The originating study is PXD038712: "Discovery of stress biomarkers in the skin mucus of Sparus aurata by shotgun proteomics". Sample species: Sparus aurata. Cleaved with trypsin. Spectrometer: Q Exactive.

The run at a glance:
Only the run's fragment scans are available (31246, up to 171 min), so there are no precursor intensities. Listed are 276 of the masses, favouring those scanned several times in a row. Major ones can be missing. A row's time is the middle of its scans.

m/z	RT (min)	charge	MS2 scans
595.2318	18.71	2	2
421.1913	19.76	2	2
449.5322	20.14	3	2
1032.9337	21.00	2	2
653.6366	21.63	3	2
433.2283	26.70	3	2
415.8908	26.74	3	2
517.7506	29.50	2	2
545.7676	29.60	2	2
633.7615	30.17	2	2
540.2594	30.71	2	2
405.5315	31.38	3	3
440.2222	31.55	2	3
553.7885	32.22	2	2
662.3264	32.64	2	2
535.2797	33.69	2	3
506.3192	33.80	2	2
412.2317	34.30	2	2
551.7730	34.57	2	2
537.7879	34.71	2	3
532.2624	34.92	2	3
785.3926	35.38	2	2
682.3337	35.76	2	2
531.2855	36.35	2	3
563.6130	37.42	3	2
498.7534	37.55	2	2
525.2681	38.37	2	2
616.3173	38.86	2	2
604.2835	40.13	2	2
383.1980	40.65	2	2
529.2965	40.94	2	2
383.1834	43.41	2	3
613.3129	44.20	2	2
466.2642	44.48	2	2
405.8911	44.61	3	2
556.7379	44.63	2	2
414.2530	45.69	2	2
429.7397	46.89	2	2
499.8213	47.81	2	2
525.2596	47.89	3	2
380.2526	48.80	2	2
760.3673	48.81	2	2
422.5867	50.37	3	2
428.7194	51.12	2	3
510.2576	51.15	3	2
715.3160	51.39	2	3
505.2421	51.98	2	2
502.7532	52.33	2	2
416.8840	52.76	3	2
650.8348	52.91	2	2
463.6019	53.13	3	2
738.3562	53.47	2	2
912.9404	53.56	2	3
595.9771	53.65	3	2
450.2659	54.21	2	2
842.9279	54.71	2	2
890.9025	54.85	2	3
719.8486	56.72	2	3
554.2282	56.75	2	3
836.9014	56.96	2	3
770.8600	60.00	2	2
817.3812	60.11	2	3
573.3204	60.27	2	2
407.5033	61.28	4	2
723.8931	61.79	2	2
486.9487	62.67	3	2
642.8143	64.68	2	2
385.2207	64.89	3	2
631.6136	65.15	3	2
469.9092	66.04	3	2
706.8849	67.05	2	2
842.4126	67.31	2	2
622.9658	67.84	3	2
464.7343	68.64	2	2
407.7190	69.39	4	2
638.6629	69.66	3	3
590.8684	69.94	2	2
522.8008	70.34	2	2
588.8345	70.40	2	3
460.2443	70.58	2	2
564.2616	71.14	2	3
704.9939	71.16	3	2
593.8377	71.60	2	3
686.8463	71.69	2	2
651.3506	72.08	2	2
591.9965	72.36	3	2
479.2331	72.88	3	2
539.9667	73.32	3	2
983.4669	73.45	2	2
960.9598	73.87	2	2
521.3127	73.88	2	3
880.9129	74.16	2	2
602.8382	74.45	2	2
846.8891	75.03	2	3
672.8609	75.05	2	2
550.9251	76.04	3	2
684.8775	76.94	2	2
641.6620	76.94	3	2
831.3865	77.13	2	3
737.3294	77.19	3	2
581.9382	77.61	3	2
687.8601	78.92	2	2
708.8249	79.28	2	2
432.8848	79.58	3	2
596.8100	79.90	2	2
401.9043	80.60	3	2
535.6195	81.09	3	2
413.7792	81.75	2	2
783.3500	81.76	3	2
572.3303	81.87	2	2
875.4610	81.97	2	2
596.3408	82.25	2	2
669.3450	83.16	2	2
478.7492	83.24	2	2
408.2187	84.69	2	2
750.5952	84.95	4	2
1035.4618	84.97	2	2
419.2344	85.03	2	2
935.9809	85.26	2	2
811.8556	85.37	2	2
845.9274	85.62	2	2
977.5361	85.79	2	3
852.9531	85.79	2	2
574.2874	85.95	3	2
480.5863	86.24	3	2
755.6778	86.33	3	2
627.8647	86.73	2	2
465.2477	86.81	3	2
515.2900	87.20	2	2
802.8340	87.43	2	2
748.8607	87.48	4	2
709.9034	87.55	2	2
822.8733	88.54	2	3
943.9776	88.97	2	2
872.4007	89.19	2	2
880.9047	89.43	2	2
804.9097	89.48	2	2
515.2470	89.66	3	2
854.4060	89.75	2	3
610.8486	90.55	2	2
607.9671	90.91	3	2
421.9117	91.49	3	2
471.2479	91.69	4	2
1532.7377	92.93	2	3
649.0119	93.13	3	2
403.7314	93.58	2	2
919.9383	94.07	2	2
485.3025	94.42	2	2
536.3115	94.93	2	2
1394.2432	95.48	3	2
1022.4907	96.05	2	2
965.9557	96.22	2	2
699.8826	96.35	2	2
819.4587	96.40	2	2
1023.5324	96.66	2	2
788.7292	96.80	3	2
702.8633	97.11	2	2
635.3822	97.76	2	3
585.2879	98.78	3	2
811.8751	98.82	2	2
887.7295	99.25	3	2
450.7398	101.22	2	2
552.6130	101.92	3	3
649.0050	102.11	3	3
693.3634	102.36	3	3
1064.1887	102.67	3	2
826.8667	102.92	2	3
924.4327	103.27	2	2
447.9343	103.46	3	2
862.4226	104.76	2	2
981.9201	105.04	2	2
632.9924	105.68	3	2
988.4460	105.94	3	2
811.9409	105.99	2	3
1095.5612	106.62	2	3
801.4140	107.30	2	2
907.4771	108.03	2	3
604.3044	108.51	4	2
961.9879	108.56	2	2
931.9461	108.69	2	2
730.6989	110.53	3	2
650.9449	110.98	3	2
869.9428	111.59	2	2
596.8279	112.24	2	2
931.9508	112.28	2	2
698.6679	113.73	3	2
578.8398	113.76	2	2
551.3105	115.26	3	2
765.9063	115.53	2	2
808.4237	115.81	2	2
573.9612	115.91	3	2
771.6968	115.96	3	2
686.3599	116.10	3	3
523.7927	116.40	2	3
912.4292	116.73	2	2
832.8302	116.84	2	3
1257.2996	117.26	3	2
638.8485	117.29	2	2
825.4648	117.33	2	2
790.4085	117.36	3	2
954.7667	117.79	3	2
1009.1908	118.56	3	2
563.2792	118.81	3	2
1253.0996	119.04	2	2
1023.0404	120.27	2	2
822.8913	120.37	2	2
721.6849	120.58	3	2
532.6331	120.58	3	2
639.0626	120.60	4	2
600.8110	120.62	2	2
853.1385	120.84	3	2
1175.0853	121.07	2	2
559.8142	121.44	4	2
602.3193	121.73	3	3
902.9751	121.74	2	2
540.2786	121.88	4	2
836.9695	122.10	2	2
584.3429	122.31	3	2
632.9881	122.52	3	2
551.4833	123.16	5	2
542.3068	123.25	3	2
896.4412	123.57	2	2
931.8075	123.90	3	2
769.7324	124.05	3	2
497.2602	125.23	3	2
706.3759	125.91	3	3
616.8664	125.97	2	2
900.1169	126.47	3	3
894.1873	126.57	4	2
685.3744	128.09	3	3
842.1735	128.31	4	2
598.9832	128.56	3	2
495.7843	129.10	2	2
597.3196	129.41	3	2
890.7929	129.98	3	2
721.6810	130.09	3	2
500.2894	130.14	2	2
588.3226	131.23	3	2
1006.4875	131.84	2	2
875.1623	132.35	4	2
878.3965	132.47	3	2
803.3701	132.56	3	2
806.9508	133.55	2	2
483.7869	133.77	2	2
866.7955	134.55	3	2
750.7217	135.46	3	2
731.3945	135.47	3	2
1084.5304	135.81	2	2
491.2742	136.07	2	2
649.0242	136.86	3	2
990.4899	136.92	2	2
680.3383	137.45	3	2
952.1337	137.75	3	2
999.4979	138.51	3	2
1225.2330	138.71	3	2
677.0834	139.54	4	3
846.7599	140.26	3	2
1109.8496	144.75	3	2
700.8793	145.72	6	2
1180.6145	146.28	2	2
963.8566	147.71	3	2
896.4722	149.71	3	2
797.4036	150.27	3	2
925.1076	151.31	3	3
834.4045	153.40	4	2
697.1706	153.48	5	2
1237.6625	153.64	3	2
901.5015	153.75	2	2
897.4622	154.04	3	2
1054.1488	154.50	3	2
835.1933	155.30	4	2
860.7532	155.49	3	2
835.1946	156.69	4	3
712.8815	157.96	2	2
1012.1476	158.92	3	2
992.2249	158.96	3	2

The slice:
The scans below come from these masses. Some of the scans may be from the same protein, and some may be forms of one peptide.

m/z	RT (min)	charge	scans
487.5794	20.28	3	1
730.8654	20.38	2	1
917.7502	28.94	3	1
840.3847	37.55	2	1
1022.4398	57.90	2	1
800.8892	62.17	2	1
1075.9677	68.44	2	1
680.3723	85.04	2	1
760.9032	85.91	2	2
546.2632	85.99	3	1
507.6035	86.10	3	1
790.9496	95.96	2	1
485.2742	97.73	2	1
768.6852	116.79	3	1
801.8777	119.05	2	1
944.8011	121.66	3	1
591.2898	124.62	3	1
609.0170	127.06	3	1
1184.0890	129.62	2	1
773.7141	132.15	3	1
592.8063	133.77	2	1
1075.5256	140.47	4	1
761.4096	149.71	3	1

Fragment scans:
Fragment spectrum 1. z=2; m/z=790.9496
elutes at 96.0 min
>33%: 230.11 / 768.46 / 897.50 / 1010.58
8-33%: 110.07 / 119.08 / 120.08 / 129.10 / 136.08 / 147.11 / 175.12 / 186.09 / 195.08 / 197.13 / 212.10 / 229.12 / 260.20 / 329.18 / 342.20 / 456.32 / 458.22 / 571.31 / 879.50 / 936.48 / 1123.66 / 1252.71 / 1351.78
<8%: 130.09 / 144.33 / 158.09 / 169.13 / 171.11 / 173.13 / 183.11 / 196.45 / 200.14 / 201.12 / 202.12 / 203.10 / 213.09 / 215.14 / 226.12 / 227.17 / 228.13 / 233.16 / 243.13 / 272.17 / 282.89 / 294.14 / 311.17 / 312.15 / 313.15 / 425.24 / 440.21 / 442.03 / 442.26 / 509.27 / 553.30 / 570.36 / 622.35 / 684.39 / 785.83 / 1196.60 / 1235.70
Explained peaks: 129.10 (y1-H2O), 130.09 (y1-NH3), 147.11 (y1), 169.13 (internal-PV-CO), 197.13 (internal-PV), 200.14 (internal-QV-CO), 201.12 (internal-VE-CO), 202.12 (a2), 212.10 (b2-H2O), 213.09 (b2-NH3), 215.14 (internal-EL-CO), 227.17 (internal-LI), 228.13 (internal-QV), 229.12 (internal-VE), 230.11 (b2), 243.13 (internal-EL), 260.20 (y2), 311.17 (b3-H2O), 312.15 (b3-NH3), 313.15 (internal-PTN), 329.18 (b3), 342.20 (internal-VEL), 440.21 (b4-H2O), 456.32 (y4), 458.22 (b4), 509.27 (internal-PTNPV), 553.30 (b5-H2O), 570.36 (y5), 571.31 (b5), 622.35 (internal-PTNPVL), 684.39 (b6), 768.46 (y7), 879.50 (y8-H2O), 897.50 (y8), 1010.58 (y9), 1123.66 (y10), 1252.71 (y11), 1351.78 (y12)
Call: TQVELIEPTNPVLK (confidence 0.99)
From: Glycogen [starch] synthase (GYS1, A0A671VQQ0)

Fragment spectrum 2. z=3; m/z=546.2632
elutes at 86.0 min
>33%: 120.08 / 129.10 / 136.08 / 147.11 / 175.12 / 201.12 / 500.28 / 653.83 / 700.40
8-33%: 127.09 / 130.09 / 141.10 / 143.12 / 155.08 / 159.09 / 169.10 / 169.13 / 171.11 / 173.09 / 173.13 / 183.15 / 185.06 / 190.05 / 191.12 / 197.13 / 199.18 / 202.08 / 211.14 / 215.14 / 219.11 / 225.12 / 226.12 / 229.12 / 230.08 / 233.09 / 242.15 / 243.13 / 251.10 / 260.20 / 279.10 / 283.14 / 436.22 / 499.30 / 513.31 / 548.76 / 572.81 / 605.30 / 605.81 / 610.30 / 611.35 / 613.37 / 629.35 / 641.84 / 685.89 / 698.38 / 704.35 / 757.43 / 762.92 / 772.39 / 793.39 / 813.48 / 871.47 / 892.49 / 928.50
Explained peaks: 120.08 (imm F), 175.12 (y1), 202.08 (a2), 230.08 (b2), 436.22 (y10+++), 500.28 (internal-RLET), 548.76 (y8++), 605.30 (y9++), 605.81 (y9++ M+1), 653.83 (y10++), 704.35 (y11++)
Call: DNTPLC[+57.0215]DRLETFR (confidence 0.90)
From: Signal recognition particle subunit SRP68 (SRP68, A0A671YGS2)

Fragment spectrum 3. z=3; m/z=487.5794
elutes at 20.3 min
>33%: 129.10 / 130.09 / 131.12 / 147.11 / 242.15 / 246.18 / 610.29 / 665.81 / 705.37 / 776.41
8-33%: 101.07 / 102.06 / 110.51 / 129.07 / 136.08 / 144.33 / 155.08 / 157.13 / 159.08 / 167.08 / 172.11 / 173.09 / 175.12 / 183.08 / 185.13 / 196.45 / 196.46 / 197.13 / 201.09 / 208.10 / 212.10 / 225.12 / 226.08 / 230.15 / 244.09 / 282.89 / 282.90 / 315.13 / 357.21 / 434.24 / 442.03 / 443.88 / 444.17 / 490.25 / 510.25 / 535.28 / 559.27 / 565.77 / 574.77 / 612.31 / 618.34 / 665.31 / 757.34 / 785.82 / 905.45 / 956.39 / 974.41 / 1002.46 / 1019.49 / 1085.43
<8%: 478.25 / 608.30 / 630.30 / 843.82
Explained peaks: 101.07 (imm Q), 102.06 (imm E), 129.10 (y1-H2O), 130.09 (y1-NH3), 147.11 (y1), 159.08 (internal-AS), 173.09 (internal-AE-CO), 183.08 (internal-AE-H2O), 201.09 (internal-AE), 225.12 (b2-NH3), 226.08 (internal-EN-H2O), 242.15 (b2), 244.09 (internal-EN), 246.18 (y2), 315.13 (internal-AEN), 357.21 (y3-H2O), 444.17 (internal-AENE), 490.25 (y4), 510.25 (y9++), 565.77 (y10-H2O++), 574.77 (y10++), 610.29 (y11++), 618.34 (y5), 665.31 (y12-H2O++), 665.81 (y12-NH3++), 705.37 (y6), 776.41 (y7), 905.45 (y8), 1002.46 (y9-NH3), 1019.49 (y9)
Call: LQAENEASKDEVK (confidence 0.99)
From: Kinesin-like protein (KIF5B, A0A671WMP3)

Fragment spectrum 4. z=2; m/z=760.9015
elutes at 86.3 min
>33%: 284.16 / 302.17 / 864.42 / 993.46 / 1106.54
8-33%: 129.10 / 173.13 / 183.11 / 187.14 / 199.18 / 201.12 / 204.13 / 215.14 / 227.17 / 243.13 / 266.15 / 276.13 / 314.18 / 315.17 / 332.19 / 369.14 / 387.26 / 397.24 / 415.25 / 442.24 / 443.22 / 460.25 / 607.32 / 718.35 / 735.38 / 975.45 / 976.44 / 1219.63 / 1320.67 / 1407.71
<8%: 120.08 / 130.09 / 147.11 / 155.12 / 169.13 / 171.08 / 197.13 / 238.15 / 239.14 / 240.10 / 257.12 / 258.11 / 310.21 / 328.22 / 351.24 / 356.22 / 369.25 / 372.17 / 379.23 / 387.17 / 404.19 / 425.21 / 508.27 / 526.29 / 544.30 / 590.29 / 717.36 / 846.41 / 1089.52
Explained peaks: 120.08 (imm F), 129.10 (y1-H2O), 130.09 (y1-NH3), 147.11 (y1), 173.13 (a2), 183.11 (b2-H2O), 187.14 (internal-TL-CO), 197.13 (internal-TL-H2O), 199.18 (internal-LL-CO), 201.12 (b2), 204.13 (y2), 215.14 (internal-TL), 227.17 (internal-LL), 240.10 (internal-EQ-H2O), 243.13 (internal-LE), 257.12 (internal-QQ), 258.11 (internal-EQ), 276.13 (internal-QF), 284.16 (b3-H2O), 302.17 (b3), 310.21 (internal-TLL-H2O), 314.18 (y3-H2O), 315.17 (y3-NH3), 328.22 (internal-TLL), 332.19 (y3), 356.22 (internal-LLE), 372.17 (internal-LEE), 387.26 (a4), 397.24 (b4-H2O), 404.19 (internal-QFQ), 415.25 (b4), 442.24 (y4-H2O), 443.22 (y4-NH3), 460.25 (y4), 590.29 (y5-NH3), 607.32 (y5), 718.35 (y6-NH3), 735.38 (y6), 846.41 (y7-H2O), 864.42 (y7), 975.45 (y8-H2O), 976.44 (y8-NH3), 993.46 (y8), 1089.52 (y9-NH3), 1106.54 (y9), 1219.63 (y10), 1320.67 (y11), 1407.71 (y12)
Call: ISTLLEEQFQQGK (confidence 0.99)
From: 40S ribosomal protein S8 (RPS8, A0A671WHK1)

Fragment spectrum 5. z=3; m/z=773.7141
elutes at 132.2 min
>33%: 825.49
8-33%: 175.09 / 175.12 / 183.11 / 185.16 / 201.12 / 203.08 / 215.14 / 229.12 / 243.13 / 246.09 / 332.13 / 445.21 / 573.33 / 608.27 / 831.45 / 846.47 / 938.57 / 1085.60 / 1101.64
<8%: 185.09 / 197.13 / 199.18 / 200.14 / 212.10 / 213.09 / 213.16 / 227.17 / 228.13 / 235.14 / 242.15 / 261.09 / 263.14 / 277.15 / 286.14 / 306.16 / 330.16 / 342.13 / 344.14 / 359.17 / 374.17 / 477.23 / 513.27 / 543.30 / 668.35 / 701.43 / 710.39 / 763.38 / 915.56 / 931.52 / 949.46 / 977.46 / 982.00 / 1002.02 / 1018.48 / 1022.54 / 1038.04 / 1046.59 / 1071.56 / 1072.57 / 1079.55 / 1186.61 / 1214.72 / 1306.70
Explained peaks: 175.12 (y1), 573.33 (y5), 668.35 (y17+++), 701.43 (y6), 710.39 (y12++), 831.45 (y14++), 915.56 (y8), 1002.02 (y17++), 1306.70 (y11)
Call: DSNPDEIEIDFETLKPSTLR (confidence 0.90)
From: Bromodomain containing 3 (BRD3, A0A671TN89)

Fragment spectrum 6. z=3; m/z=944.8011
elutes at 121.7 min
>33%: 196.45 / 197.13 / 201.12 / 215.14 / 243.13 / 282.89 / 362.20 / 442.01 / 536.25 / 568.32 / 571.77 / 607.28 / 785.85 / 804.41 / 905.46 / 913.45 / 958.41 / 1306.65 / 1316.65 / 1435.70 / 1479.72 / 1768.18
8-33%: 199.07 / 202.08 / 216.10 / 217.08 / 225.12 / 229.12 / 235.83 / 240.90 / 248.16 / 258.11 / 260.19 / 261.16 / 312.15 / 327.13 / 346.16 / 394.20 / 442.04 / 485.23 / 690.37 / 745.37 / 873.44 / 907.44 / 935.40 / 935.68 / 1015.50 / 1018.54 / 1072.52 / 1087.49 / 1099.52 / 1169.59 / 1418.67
Explained peaks: 215.14 (a2), 225.12 (b2-H2O), 243.13 (b2), 248.16 (y2), 362.20 (y3), 394.20 (y7-NH3++), 485.23 (internal-NQEL), 690.37 (y6), 804.41 (y7), 905.46 (y8), 958.41 (b8), 1018.54 (y9), 1306.65 (y12), 1418.67 (y13-NH3), 1435.70 (y13)
Call: ELESQNQELAAALESSNLTNSQLNTK (confidence 0.90)
From: Golgin A2 (GOLGA2, A0A671V0P9)

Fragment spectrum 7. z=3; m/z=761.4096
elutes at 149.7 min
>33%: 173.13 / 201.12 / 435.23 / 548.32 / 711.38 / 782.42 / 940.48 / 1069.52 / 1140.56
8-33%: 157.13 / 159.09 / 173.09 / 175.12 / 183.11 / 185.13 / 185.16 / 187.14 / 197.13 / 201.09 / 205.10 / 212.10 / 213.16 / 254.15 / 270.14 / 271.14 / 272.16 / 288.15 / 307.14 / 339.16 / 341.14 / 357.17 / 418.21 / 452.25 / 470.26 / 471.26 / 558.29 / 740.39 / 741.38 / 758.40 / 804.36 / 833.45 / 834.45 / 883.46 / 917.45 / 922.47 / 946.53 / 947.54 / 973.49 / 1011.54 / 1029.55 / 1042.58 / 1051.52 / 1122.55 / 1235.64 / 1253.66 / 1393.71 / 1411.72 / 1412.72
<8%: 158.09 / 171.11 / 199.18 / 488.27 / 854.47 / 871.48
Explained peaks: 157.13 (internal-AL-CO), 158.09 (y1-NH3), 171.11 (internal-LG), 173.09 (internal-TA), 173.13 (a2), 175.12 (y1), 183.11 (b2-H2O), 185.13 (internal-AL), 185.16 (internal-VI-CO), 201.09 (internal-AE), 201.12 (b2), 213.16 (internal-VI), 254.15 (internal-ISA-H2O), 270.14 (b3-H2O), 271.14 (internal-GNV), 272.16 (internal-ISA), 288.15 (b3), 357.17 (b4-H2O), 418.21 (y3-NH3), 435.23 (y3), 470.26 (b5-H2O), 488.27 (b5), 548.32 (y4), 711.38 (y5), 740.39 (b8-H2O), 741.38 (b8-NH3), 758.40 (b8), 782.42 (y6), 871.48 (b9), 883.46 (y7), 922.47 (y8-H2O), 940.48 (y8), 1011.54 (b11-H2O), 1029.55 (b11), 1051.52 (y9-H2O), 1069.52 (y9), 1122.55 (y10-H2O), 1140.56 (y10), 1235.64 (y11-H2O), 1393.71 (y13-H2O), 1411.72 (y13), 1412.72 (y13 M+1)
Call: SLSSLGNVISALAEGTAYIPYR (confidence 0.99)
From: Kinesin-like protein (KIF5B, A0A671WMP3)

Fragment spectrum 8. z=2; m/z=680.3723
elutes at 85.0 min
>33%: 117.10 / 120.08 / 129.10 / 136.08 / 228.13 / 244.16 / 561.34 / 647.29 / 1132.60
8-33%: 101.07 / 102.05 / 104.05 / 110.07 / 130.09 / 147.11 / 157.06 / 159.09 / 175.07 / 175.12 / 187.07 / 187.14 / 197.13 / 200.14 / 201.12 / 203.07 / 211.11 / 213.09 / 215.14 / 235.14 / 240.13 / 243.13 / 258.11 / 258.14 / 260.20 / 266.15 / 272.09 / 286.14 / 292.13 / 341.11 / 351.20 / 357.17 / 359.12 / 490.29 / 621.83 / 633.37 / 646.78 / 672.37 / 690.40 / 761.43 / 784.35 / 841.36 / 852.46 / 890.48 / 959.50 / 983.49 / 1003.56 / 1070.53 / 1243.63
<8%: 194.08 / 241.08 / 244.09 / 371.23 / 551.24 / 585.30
Explained peaks: 101.07 (imm Q), 102.05 (imm E), 129.10 (y1-H2O), 130.09 (y1-NH3), 147.11 (y1), 200.14 (a2), 211.11 (b2-NH3), 228.13 (b2), 260.20 (y2), 357.17 (b3), 371.23 (y3-H2O), 490.29 (y4), 621.83 (y11-H2O++), 690.40 (y6), 761.43 (y7), 890.48 (y8), 1003.56 (y9), 1132.60 (y10), 1243.63 (y11-NH3)
Call: VQELEASITELK (confidence 0.99)
From: Golgin A2 (GOLGA2, A0A671V0P9)
Likely co-fragmented peptide: SDSSMYQPLGFK (2+), giving 203.07 (b2), 351.20 (y3), 561.34 (y5), 852.46 (y7), 983.49 (y8), 1070.53 (y9)

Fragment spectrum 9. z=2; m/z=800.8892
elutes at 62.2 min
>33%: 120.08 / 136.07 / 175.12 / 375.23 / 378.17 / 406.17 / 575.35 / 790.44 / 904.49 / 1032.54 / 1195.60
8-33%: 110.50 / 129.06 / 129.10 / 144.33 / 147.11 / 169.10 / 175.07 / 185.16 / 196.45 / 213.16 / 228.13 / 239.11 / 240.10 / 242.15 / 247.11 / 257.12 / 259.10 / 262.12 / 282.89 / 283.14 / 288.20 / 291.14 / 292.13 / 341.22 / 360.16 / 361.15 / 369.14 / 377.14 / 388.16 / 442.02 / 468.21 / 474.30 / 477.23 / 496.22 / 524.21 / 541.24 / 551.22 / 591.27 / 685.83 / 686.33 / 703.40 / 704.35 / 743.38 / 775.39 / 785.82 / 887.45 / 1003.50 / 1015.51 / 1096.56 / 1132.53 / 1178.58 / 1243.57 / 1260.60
Explained peaks: 120.08 (imm F), 136.07 (imm Y), 175.12 (y1), 259.10 (b4), 262.12 (internal-GGF), 288.20 (y2), 292.13 (internal-YQ), 375.23 (y3), 378.17 (a5), 388.16 (b5-H2O), 406.17 (b5), 474.30 (y4), 496.22 (internal-GFYQ), 551.22 (b6-H2O), 575.35 (y5), 703.40 (y6), 790.44 (y7), 887.45 (y8-NH3), 904.49 (y8), 1015.51 (y9-NH3), 1032.54 (y9), 1178.58 (y10-NH3), 1195.60 (y10)
Call: SGGGFYQNSQTVSIR (confidence 0.99)
From: Kinesin-like protein (KIF5B, A0A671WMP3)
Likely co-fragmented peptide: VLQQEVEAINGSADK (2+), giving 147.11 (y1), 213.16 (b2), 341.22 (b3), 477.23 (y5), 591.27 (y6), 704.35 (y7), 775.39 (y8), 1003.50 (y10), 1132.53 (y11), 1260.60 (y12)

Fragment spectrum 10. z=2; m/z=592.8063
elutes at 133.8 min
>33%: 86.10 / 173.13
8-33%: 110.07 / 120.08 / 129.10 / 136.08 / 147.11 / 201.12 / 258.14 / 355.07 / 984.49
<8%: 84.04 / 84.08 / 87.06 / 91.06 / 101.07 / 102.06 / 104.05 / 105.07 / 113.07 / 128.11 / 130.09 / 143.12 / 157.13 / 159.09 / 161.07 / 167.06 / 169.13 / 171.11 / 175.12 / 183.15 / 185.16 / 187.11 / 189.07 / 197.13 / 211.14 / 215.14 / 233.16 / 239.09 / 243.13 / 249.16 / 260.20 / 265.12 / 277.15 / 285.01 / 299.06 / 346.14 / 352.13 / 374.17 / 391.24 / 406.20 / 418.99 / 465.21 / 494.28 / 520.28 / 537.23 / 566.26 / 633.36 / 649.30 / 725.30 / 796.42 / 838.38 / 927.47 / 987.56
Explained peaks: 84.04 (imm E-H2O), 84.08 (imm K-NH3), 86.10 (imm L/I), 102.06 (imm E), 104.05 (imm M), 129.10 (y1-H2O), 130.09 (y1-NH3), 136.08 (imm Y), 143.12 (internal-IG-CO), 147.11 (y1), 161.07 (internal-GM-CO), 171.11 (internal-IG), 173.13 (a2), 189.07 (internal-GM), 201.12 (b2), 215.14 (internal-LE-CO), 243.13 (internal-LE), 249.16 (internal-YL-CO), 258.14 (b3), 260.20 (y2), 277.15 (internal-YL), 352.13 (internal-GMY), 374.17 (internal-LEM), 391.24 (y3), 406.20 (internal-YLE), 465.21 (internal-IGMY), 520.28 (y4), 537.23 (internal-MYLE), 633.36 (y5), 796.42 (y6), 927.47 (y7), 984.49 (y8)
Call: SIGMYLEMLK (confidence 0.99)
From: Enoyl-CoA delta isomerase 1, mitochondrial (ECI1, A0A671XLA6)

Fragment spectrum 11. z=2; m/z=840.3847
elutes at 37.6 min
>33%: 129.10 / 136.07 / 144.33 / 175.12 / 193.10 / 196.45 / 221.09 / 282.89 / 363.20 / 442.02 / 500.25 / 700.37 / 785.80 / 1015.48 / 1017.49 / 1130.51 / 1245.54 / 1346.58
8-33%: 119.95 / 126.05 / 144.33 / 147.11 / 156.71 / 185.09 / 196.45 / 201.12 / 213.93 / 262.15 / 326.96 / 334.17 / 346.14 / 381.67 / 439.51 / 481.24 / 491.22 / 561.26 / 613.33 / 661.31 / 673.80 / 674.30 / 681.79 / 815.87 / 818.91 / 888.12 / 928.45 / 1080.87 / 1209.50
Explained peaks: 136.07 (imm Y), 175.12 (y1), 193.10 (a2), 201.12 (internal-SL), 221.09 (b2), 262.15 (y2), 334.17 (b3), 363.20 (y3), 500.25 (y4), 613.33 (y5), 673.80 (y12++), 674.30 (y12++ M+1), 700.37 (y6), 928.45 (y8), 1015.48 (y9), 1130.51 (y10), 1245.54 (y11), 1346.58 (y12)
Call: GYLTDDSNNSLHTSR (confidence 0.99)
From: FMR1 autosomal homolog 2 (FXR2, A0A671XTU1)

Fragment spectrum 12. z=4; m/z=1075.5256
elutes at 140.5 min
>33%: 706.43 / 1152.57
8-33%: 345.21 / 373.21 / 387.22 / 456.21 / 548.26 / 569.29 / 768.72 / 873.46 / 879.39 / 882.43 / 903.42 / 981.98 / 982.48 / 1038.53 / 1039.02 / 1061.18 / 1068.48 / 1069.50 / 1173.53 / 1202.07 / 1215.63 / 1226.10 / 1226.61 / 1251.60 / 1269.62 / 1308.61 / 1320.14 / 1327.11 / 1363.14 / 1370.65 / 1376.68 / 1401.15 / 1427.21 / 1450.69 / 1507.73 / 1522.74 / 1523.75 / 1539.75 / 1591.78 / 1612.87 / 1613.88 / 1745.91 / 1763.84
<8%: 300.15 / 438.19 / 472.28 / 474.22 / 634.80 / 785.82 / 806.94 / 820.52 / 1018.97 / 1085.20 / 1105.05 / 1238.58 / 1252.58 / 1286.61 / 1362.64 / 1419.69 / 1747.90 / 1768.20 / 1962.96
Explained peaks: 387.22 (internal-SSVL), 456.21 (b5-H2O), 472.28 (y4), 474.22 (b5), 569.29 (b6-H2O), 768.72 (y20+++), 873.46 (y15++), 981.98 (y17++), 982.48 (y17++ M+1), 1038.53 (y18++), 1152.57 (y20++), 1173.53 (b11), 1215.63 (y10), 1226.10 (y21++), 1226.61 (y21++ M+1), 1269.62 (y22++), 1286.61 (b12), 1320.14 (y23++), 1376.68 (y24++), 1427.21 (y25++), 1745.91 (y15), 1962.96 (y17)
Call: EASSVLNQNETLC[+57.0215]TITSFPMLGC[+57.0215]PGFTKPEYRPTPVEK (confidence 0.90)
From: Glutamate--cysteine ligase (GCLC, A0A671YMF6)

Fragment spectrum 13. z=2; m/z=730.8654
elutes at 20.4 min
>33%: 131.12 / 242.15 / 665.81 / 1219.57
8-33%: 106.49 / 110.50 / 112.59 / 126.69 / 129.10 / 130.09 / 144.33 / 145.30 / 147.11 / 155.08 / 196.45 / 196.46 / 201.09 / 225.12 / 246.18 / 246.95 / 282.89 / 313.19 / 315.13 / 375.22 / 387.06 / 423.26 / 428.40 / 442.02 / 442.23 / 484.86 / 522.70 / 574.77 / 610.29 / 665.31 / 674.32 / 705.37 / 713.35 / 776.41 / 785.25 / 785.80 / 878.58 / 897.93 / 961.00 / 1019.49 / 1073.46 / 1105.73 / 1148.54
Same neutral mass as scan 3, at another charge and at about the same time. Shared peaks include that scan's b2, y1, y2, y6, y7, y9, y10++ and y11++.
Explained peaks: 129.10 (y1-H2O), 130.09 (y1-NH3), 147.11 (y1), 201.09 (internal-AE), 225.12 (b2-NH3), 242.15 (b2), 246.18 (y2), 313.19 (b3), 315.13 (internal-AEN), 375.22 (y3), 442.23 (b4), 574.77 (y10++), 610.29 (y11++), 665.31 (y12-H2O++), 665.81 (y12-NH3++), 674.32 (y12++), 705.37 (y6), 776.41 (y7), 1019.49 (y9), 1148.54 (y10), 1219.57 (y11)
Call: LQAENEASKDEVK (confidence 0.99)
From: Kinesin-like protein (KIF5B, A0A671WMP3)

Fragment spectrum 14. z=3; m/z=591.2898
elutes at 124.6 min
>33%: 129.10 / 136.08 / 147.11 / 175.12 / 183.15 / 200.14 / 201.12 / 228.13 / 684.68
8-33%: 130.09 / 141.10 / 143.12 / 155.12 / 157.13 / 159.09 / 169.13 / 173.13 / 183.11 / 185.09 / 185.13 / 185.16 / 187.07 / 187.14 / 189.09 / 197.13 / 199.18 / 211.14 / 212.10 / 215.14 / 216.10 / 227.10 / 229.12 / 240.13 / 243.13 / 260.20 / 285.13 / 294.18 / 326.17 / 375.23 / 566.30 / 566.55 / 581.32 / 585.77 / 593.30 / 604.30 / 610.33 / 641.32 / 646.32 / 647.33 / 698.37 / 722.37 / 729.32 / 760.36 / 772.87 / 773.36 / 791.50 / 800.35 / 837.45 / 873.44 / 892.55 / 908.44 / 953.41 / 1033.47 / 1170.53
Explained peaks: 175.12 (y1), 200.14 (a2), 228.13 (b2), 585.77 (y9++), 646.32 (y5), 760.36 (y6), 772.87 (y12++), 773.36 (y12++ M+1), 873.44 (y7), 1033.47 (y8), 1170.53 (y9)
Call: NINLFHC[+57.0215]LNELNDR (confidence 0.99)
From: B30.2/SPRY domain-containing protein (A0A671YYY6)

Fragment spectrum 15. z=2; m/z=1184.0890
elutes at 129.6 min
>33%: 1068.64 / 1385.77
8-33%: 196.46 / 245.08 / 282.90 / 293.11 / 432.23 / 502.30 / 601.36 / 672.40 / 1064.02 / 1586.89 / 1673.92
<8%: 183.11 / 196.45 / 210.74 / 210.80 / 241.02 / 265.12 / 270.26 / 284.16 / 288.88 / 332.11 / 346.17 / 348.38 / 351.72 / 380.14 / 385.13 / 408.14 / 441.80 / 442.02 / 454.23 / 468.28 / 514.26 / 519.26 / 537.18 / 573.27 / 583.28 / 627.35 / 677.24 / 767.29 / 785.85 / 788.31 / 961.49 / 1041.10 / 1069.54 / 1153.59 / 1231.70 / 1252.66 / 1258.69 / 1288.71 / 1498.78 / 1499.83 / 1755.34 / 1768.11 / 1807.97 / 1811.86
Explained peaks: 245.08 (internal-ED), 265.12 (a2), 284.16 (internal-PVS), 293.11 (b2), 332.11 (internal-DES), 380.14 (a3), 408.14 (b3), 468.28 (internal-PVSIA), 502.30 (y5), 514.26 (internal-PGYPV), 537.18 (b4), 601.36 (y6), 672.40 (y7), 677.24 (b6-H2O), 1068.64 (y11), 1231.70 (y12), 1288.71 (y13), 1385.77 (y14)
Call: YEDESASSLPGYPVSIAVGNAIK (confidence 0.90)
From: Nuclear cap binding protein subunit 1 (NCBP1, A0A671UH97)

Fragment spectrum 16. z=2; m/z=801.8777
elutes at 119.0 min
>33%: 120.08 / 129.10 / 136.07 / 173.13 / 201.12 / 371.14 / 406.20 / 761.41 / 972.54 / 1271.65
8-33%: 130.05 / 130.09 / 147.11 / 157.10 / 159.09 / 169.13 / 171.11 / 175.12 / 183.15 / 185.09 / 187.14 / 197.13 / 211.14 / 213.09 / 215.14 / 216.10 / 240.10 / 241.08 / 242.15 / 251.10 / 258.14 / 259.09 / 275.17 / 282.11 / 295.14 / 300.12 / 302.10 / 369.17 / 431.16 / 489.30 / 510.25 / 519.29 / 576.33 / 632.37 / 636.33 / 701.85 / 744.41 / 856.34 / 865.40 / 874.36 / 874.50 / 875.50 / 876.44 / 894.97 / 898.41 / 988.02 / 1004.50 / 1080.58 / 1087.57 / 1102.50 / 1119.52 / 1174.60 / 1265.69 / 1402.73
Explained peaks: 175.12 (y1), 240.10 (b2), 258.14 (internal-LGS), 371.14 (b3), 406.20 (y4), 519.29 (y5), 632.37 (y6), 761.41 (y7), 876.44 (y8), 1004.50 (y9), 1102.50 (y10-NH3), 1119.52 (y10)
Call: [-17.0265]-QQMLDQDELLGSSR (confidence 0.99)
From: Kinesin-like protein (KIF5B, A0A671WMP3)
Likely co-fragmented peptide: TVMPSDPLWSTLQK (2+), giving 147.11 (y1), 201.12 (b2), 275.17 (y2), 489.30 (y4), 576.33 (y5), 875.50 (y7), 972.54 (y8), 1087.57 (y9), 1174.60 (y10), 1271.65 (y11)

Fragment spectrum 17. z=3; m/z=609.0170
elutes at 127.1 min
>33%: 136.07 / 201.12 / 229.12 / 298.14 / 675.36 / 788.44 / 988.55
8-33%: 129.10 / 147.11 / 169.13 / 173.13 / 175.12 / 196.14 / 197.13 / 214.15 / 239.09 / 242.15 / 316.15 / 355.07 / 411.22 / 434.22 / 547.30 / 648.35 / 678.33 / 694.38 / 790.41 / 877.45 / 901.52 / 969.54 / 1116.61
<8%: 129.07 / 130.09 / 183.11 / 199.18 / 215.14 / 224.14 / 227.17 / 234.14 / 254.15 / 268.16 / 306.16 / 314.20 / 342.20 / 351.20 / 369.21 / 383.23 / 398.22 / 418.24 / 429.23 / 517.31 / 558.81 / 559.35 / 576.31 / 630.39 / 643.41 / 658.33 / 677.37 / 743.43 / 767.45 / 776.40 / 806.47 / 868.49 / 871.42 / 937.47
Explained peaks: 175.12 (y1), 214.15 (a2), 224.14 (b2-H2O), 242.15 (b2), 268.16 (internal-PVA), 369.21 (internal-PVAT), 558.81 (y10++), 559.35 (y5), 630.39 (y6), 675.36 (b13-H2O++), 694.38 (y13++), 767.45 (y7), 788.44 (b15-H2O++), 868.49 (y8), 969.54 (y9), 1116.61 (y10)
Call: QLPVATVFTTHATLLGR (confidence 0.99)
From: Glycogen [starch] synthase (GYS1, A0A671VQQ0)
Likely co-fragmented peptide: DLSLLQIQMR (2+), giving 229.12 (b2), 306.16 (y2), 316.15 (b3), 429.23 (b4), 434.22 (y3), 547.30 (y4), 901.52 (y7), 988.55 (y8)

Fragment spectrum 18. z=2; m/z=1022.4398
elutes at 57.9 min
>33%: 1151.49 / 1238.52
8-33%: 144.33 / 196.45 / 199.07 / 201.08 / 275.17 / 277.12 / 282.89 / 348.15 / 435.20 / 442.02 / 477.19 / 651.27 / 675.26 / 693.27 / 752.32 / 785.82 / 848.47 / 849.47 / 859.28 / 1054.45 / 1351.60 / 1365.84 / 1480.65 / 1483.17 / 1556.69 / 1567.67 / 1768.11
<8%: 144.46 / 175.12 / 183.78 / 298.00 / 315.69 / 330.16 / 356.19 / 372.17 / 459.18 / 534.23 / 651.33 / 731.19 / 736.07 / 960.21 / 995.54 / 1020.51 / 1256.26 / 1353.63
Explained peaks: 201.08 (b2), 275.17 (y2), 277.12 (internal-FE), 330.16 (internal-SEL), 348.15 (b3), 435.20 (y3), 459.18 (b4-H2O), 477.19 (b4), 651.27 (y5), 675.26 (b6-H2O), 693.27 (b6), 752.32 (y6), 1054.45 (y9), 1151.49 (y10), 1238.52 (y11), 1351.60 (y12), 1480.65 (b14), 1567.67 (y14)
Call: EAFESELSPSSQTSEC[+57.0215]QK (confidence 0.99)
From: Si:ch211-113e8.9 (LOC115597376, A0A671XKZ5)

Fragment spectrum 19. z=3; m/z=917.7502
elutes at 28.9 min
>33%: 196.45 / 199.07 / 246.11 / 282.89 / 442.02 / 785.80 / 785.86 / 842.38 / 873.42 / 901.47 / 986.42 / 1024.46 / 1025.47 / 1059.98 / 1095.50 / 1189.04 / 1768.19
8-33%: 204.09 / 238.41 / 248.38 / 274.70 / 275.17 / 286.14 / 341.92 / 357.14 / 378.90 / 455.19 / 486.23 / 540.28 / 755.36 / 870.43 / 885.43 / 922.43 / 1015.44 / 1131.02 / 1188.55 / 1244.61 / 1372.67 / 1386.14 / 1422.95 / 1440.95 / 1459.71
Explained peaks: 246.11 (b3), 286.14 (internal-GEV), 357.14 (b4-H2O), 901.47 (y9), 1024.46 (y20++), 1059.98 (y21++), 1095.50 (y22++), 1131.02 (y23++), 1244.61 (y12), 1372.67 (y13), 1459.71 (y14)
Call: SASEGGAAAGMDGEVSQSQQPAGQEGSKK with an M+2 precursor (confidence 0.90)
From: FERM domain-containing protein 8 (FRMD8, A0A671U5U7)

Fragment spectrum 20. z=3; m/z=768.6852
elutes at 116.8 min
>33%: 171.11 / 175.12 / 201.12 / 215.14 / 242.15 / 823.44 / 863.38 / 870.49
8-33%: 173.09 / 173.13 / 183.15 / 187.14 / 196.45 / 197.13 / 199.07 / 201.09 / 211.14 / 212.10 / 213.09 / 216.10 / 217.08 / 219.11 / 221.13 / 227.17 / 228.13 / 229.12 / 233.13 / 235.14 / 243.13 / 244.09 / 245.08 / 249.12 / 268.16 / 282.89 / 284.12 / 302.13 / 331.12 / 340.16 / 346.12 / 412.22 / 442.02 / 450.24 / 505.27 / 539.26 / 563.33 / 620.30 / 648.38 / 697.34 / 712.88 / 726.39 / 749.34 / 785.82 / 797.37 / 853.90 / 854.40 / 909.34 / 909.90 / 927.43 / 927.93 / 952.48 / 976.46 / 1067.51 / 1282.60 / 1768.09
Explained peaks: 175.12 (y1), 221.13 (a2), 249.12 (b2), 284.12 (internal-TEA-H2O), 302.13 (internal-TEA), 331.12 (internal-SQD), 346.12 (internal-SEE), 412.22 (y6++), 450.24 (y3), 563.33 (y4), 726.39 (y5), 823.44 (y6), 909.34 (b8), 952.48 (y7), 1067.51 (y8), 1282.60 (y10)
Call: FTEASEEDISQDEPYLQFR (confidence 0.99)
From: FERM domain-containing protein 8 (FRMD8, A0A671U5U7)

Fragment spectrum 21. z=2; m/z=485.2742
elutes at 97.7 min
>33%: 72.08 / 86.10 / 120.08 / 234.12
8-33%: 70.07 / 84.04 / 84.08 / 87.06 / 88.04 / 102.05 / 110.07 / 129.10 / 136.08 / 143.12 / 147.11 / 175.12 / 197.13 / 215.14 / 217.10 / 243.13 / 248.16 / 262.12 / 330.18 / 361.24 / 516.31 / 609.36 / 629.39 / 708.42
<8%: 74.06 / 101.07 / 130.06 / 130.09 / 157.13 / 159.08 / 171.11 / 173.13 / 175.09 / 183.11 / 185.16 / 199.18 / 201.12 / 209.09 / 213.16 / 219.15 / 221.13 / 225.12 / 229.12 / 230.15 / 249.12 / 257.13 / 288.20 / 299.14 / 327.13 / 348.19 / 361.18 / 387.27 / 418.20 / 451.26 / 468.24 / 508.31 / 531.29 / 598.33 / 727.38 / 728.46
Explained peaks: 72.08 (imm V), 74.06 (imm T), 84.08 (imm K-NH3), 86.10 (imm L/I), 87.06 (a1), 120.08 (imm F), 129.10 (y1-H2O), 130.09 (y1-NH3), 147.11 (y1), 173.13 (internal-VT-CO), 183.11 (internal-VT-H2O), 197.13 (internal-IT-H2O), 201.12 (internal-VT), 215.14 (internal-IT), 221.13 (internal-TF-CO), 230.15 (y2-H2O), 234.12 (a2), 248.16 (y2), 249.12 (internal-TF), 262.12 (b2), 330.18 (internal-FVT-H2O), 348.19 (internal-FVT), 361.18 (b3), 361.24 (y3), 508.31 (y4), 609.36 (y5), 708.42 (y6)
Call: NFVTFITK (confidence 0.99)
From: Enoyl-CoA delta isomerase 1, mitochondrial (ECI1, A0A671XLA6)

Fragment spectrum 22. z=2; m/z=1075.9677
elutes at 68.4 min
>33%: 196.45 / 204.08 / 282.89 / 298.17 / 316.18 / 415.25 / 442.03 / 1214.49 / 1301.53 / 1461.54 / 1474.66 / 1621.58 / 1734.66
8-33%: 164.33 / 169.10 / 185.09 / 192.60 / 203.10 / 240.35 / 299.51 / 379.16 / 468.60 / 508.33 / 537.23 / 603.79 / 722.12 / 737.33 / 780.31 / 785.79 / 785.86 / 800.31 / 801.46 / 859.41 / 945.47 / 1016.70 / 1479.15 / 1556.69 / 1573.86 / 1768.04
Explained peaks: 185.09 (b2-H2O), 203.10 (b2), 298.17 (b3-H2O), 316.18 (b3), 415.25 (b4), 537.23 (y4), 780.31 (y6), 1214.49 (y10), 1301.53 (y11), 1461.54 (y12), 1621.58 (y13), 1734.66 (y14)
Call: TTIVIC[+57.0215]C[+57.0215]SPSSYNEC[+57.0215]ETK with an M+2 precursor (confidence 0.99)
From: Kinesin-like protein (KIF5B, A0A671WMP3)

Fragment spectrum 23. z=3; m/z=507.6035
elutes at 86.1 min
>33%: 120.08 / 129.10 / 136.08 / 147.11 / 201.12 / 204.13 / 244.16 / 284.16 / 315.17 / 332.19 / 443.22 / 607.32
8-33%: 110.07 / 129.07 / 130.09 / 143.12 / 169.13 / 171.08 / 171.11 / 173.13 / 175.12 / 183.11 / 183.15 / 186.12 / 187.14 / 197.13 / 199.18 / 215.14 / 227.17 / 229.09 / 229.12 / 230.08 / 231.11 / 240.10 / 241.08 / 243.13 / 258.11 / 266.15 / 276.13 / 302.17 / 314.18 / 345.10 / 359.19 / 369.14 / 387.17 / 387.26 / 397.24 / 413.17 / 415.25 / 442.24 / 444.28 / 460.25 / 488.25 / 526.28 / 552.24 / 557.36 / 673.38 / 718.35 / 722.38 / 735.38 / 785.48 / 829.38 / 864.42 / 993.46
Same neutral mass as scan 4, at another charge and at about the same time. The peaks in common include scan 4's y1, y2, y3, y4, y5, y6, y7 and y8.
Explained peaks: 120.08 (imm F), 129.10 (y1-H2O), 130.09 (y1-NH3), 147.11 (y1), 173.13 (a2), 183.11 (b2-H2O), 186.12 (y2-H2O), 187.14 (internal-TL-CO), 197.13 (internal-TL-H2O), 199.18 (internal-LL-CO), 201.12 (b2), 204.13 (y2), 215.14 (internal-TL), 227.17 (internal-LL), 240.10 (internal-EQ-H2O), 243.13 (internal-LE), 258.11 (internal-EQ), 276.13 (internal-QF), 284.16 (b3-H2O), 302.17 (b3), 314.18 (y3-H2O), 315.17 (y3-NH3), 332.19 (y3), 387.26 (a4), 397.24 (b4-H2O), 415.25 (b4), 442.24 (y4-H2O), 443.22 (y4-NH3), 460.25 (y4), 607.32 (y5), 718.35 (y6-NH3), 735.38 (y6), 864.42 (y7), 993.46 (y8)
Call: ISTLLEEQFQQGK (confidence 0.99)
From: 40S ribosomal protein S8 (RPS8, A0A671WHK1)

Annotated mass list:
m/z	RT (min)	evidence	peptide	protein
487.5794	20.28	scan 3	LQAENEASKDEVK	KIF5B
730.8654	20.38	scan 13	LQAENEASKDEVK	KIF5B
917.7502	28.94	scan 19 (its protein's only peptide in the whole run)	SASEGGAAAGMDGEVSQSQQPAGQEGSKK with an M+2 precursor	FRMD8 (rests on one peptide)
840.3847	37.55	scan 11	GYLTDDSNNSLHTSR	FXR2
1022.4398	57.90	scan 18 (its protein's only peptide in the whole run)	EAFESELSPSSQTSEC[+57.0215]QK	Si:ch211-113e8.9 (A0A671XKZ5) (rests on one peptide)
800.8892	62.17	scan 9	SGGGFYQNSQTVSIR	KIF5B
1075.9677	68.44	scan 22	TTIVIC[+57.0215]C[+57.0215]SPSSYNEC[+57.0215]ETK with an M+2 precursor	KIF5B
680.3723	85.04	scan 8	VQELEASITELK	GOLGA2
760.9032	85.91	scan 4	ISTLLEEQFQQGK	RPS8
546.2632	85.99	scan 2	DNTPLC[+57.0215]DRLETFR	SRP68
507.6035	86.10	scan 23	ISTLLEEQFQQGK	RPS8
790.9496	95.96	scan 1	TQVELIEPTNPVLK	GYS1
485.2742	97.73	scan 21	NFVTFITK	ECI1
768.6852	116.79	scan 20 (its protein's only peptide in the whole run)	FTEASEEDISQDEPYLQFR	FRMD8 (rests on one peptide)
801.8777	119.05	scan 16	[-17.0265]-QQMLDQDELLGSSR	KIF5B
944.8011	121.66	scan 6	ELESQNQELAAALESSNLTNSQLNTK	GOLGA2
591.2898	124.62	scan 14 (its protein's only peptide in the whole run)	NINLFHC[+57.0215]LNELNDR	B30.2/SPRY domain-containing protein (A0A671YYY6) (rests on one peptide)
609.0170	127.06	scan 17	QLPVATVFTTHATLLGR	GYS1
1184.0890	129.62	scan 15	YEDESASSLPGYPVSIAVGNAIK	NCBP1
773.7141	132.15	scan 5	DSNPDEIEIDFETLKPSTLR	BRD3
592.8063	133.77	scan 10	SIGMYLEMLK	ECI1
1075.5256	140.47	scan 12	EASSVLNQNETLC[+57.0215]TITSFPMLGC[+57.0215]PGFTKPEYRPTPVEK	GCLC
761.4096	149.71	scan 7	SLSSLGNVISALAEGTAYIPYR	KIF5B

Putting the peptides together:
- Scans 1 and 17: 2 peptides of Glycogen [starch] synthase (GYS1, A0A671VQQ0). These scans cover residues 75-88 and 195-211 of its 722 residues.
- Scans 3, 7, 9, 13, 16 and 22: 5 peptides of Kinesin-like protein (KIF5B, A0A671WMP3). These scans cover residues 257-278, 296-313, 449-462, 475-487 and 940-954 of its 963 residues.
- Scans 6 and 8: 2 peptides of Golgin A2 (GOLGA2, A0A671V0P9). These scans cover residues 200-225 and 478-489 of its 1106 residues.
- Scans 10 and 21: 2 peptides of Enoyl-CoA delta isomerase 1, mitochondrial (ECI1, A0A671XLA6). These scans cover residues 277-284 and 290-299 of its 303 residues.
- Scans 19 and 20: 2 peptides of FERM domain-containing protein 8 (FRMD8, A0A671U5U7). These scans cover residues 110-128 and 375-403 of its 472 residues.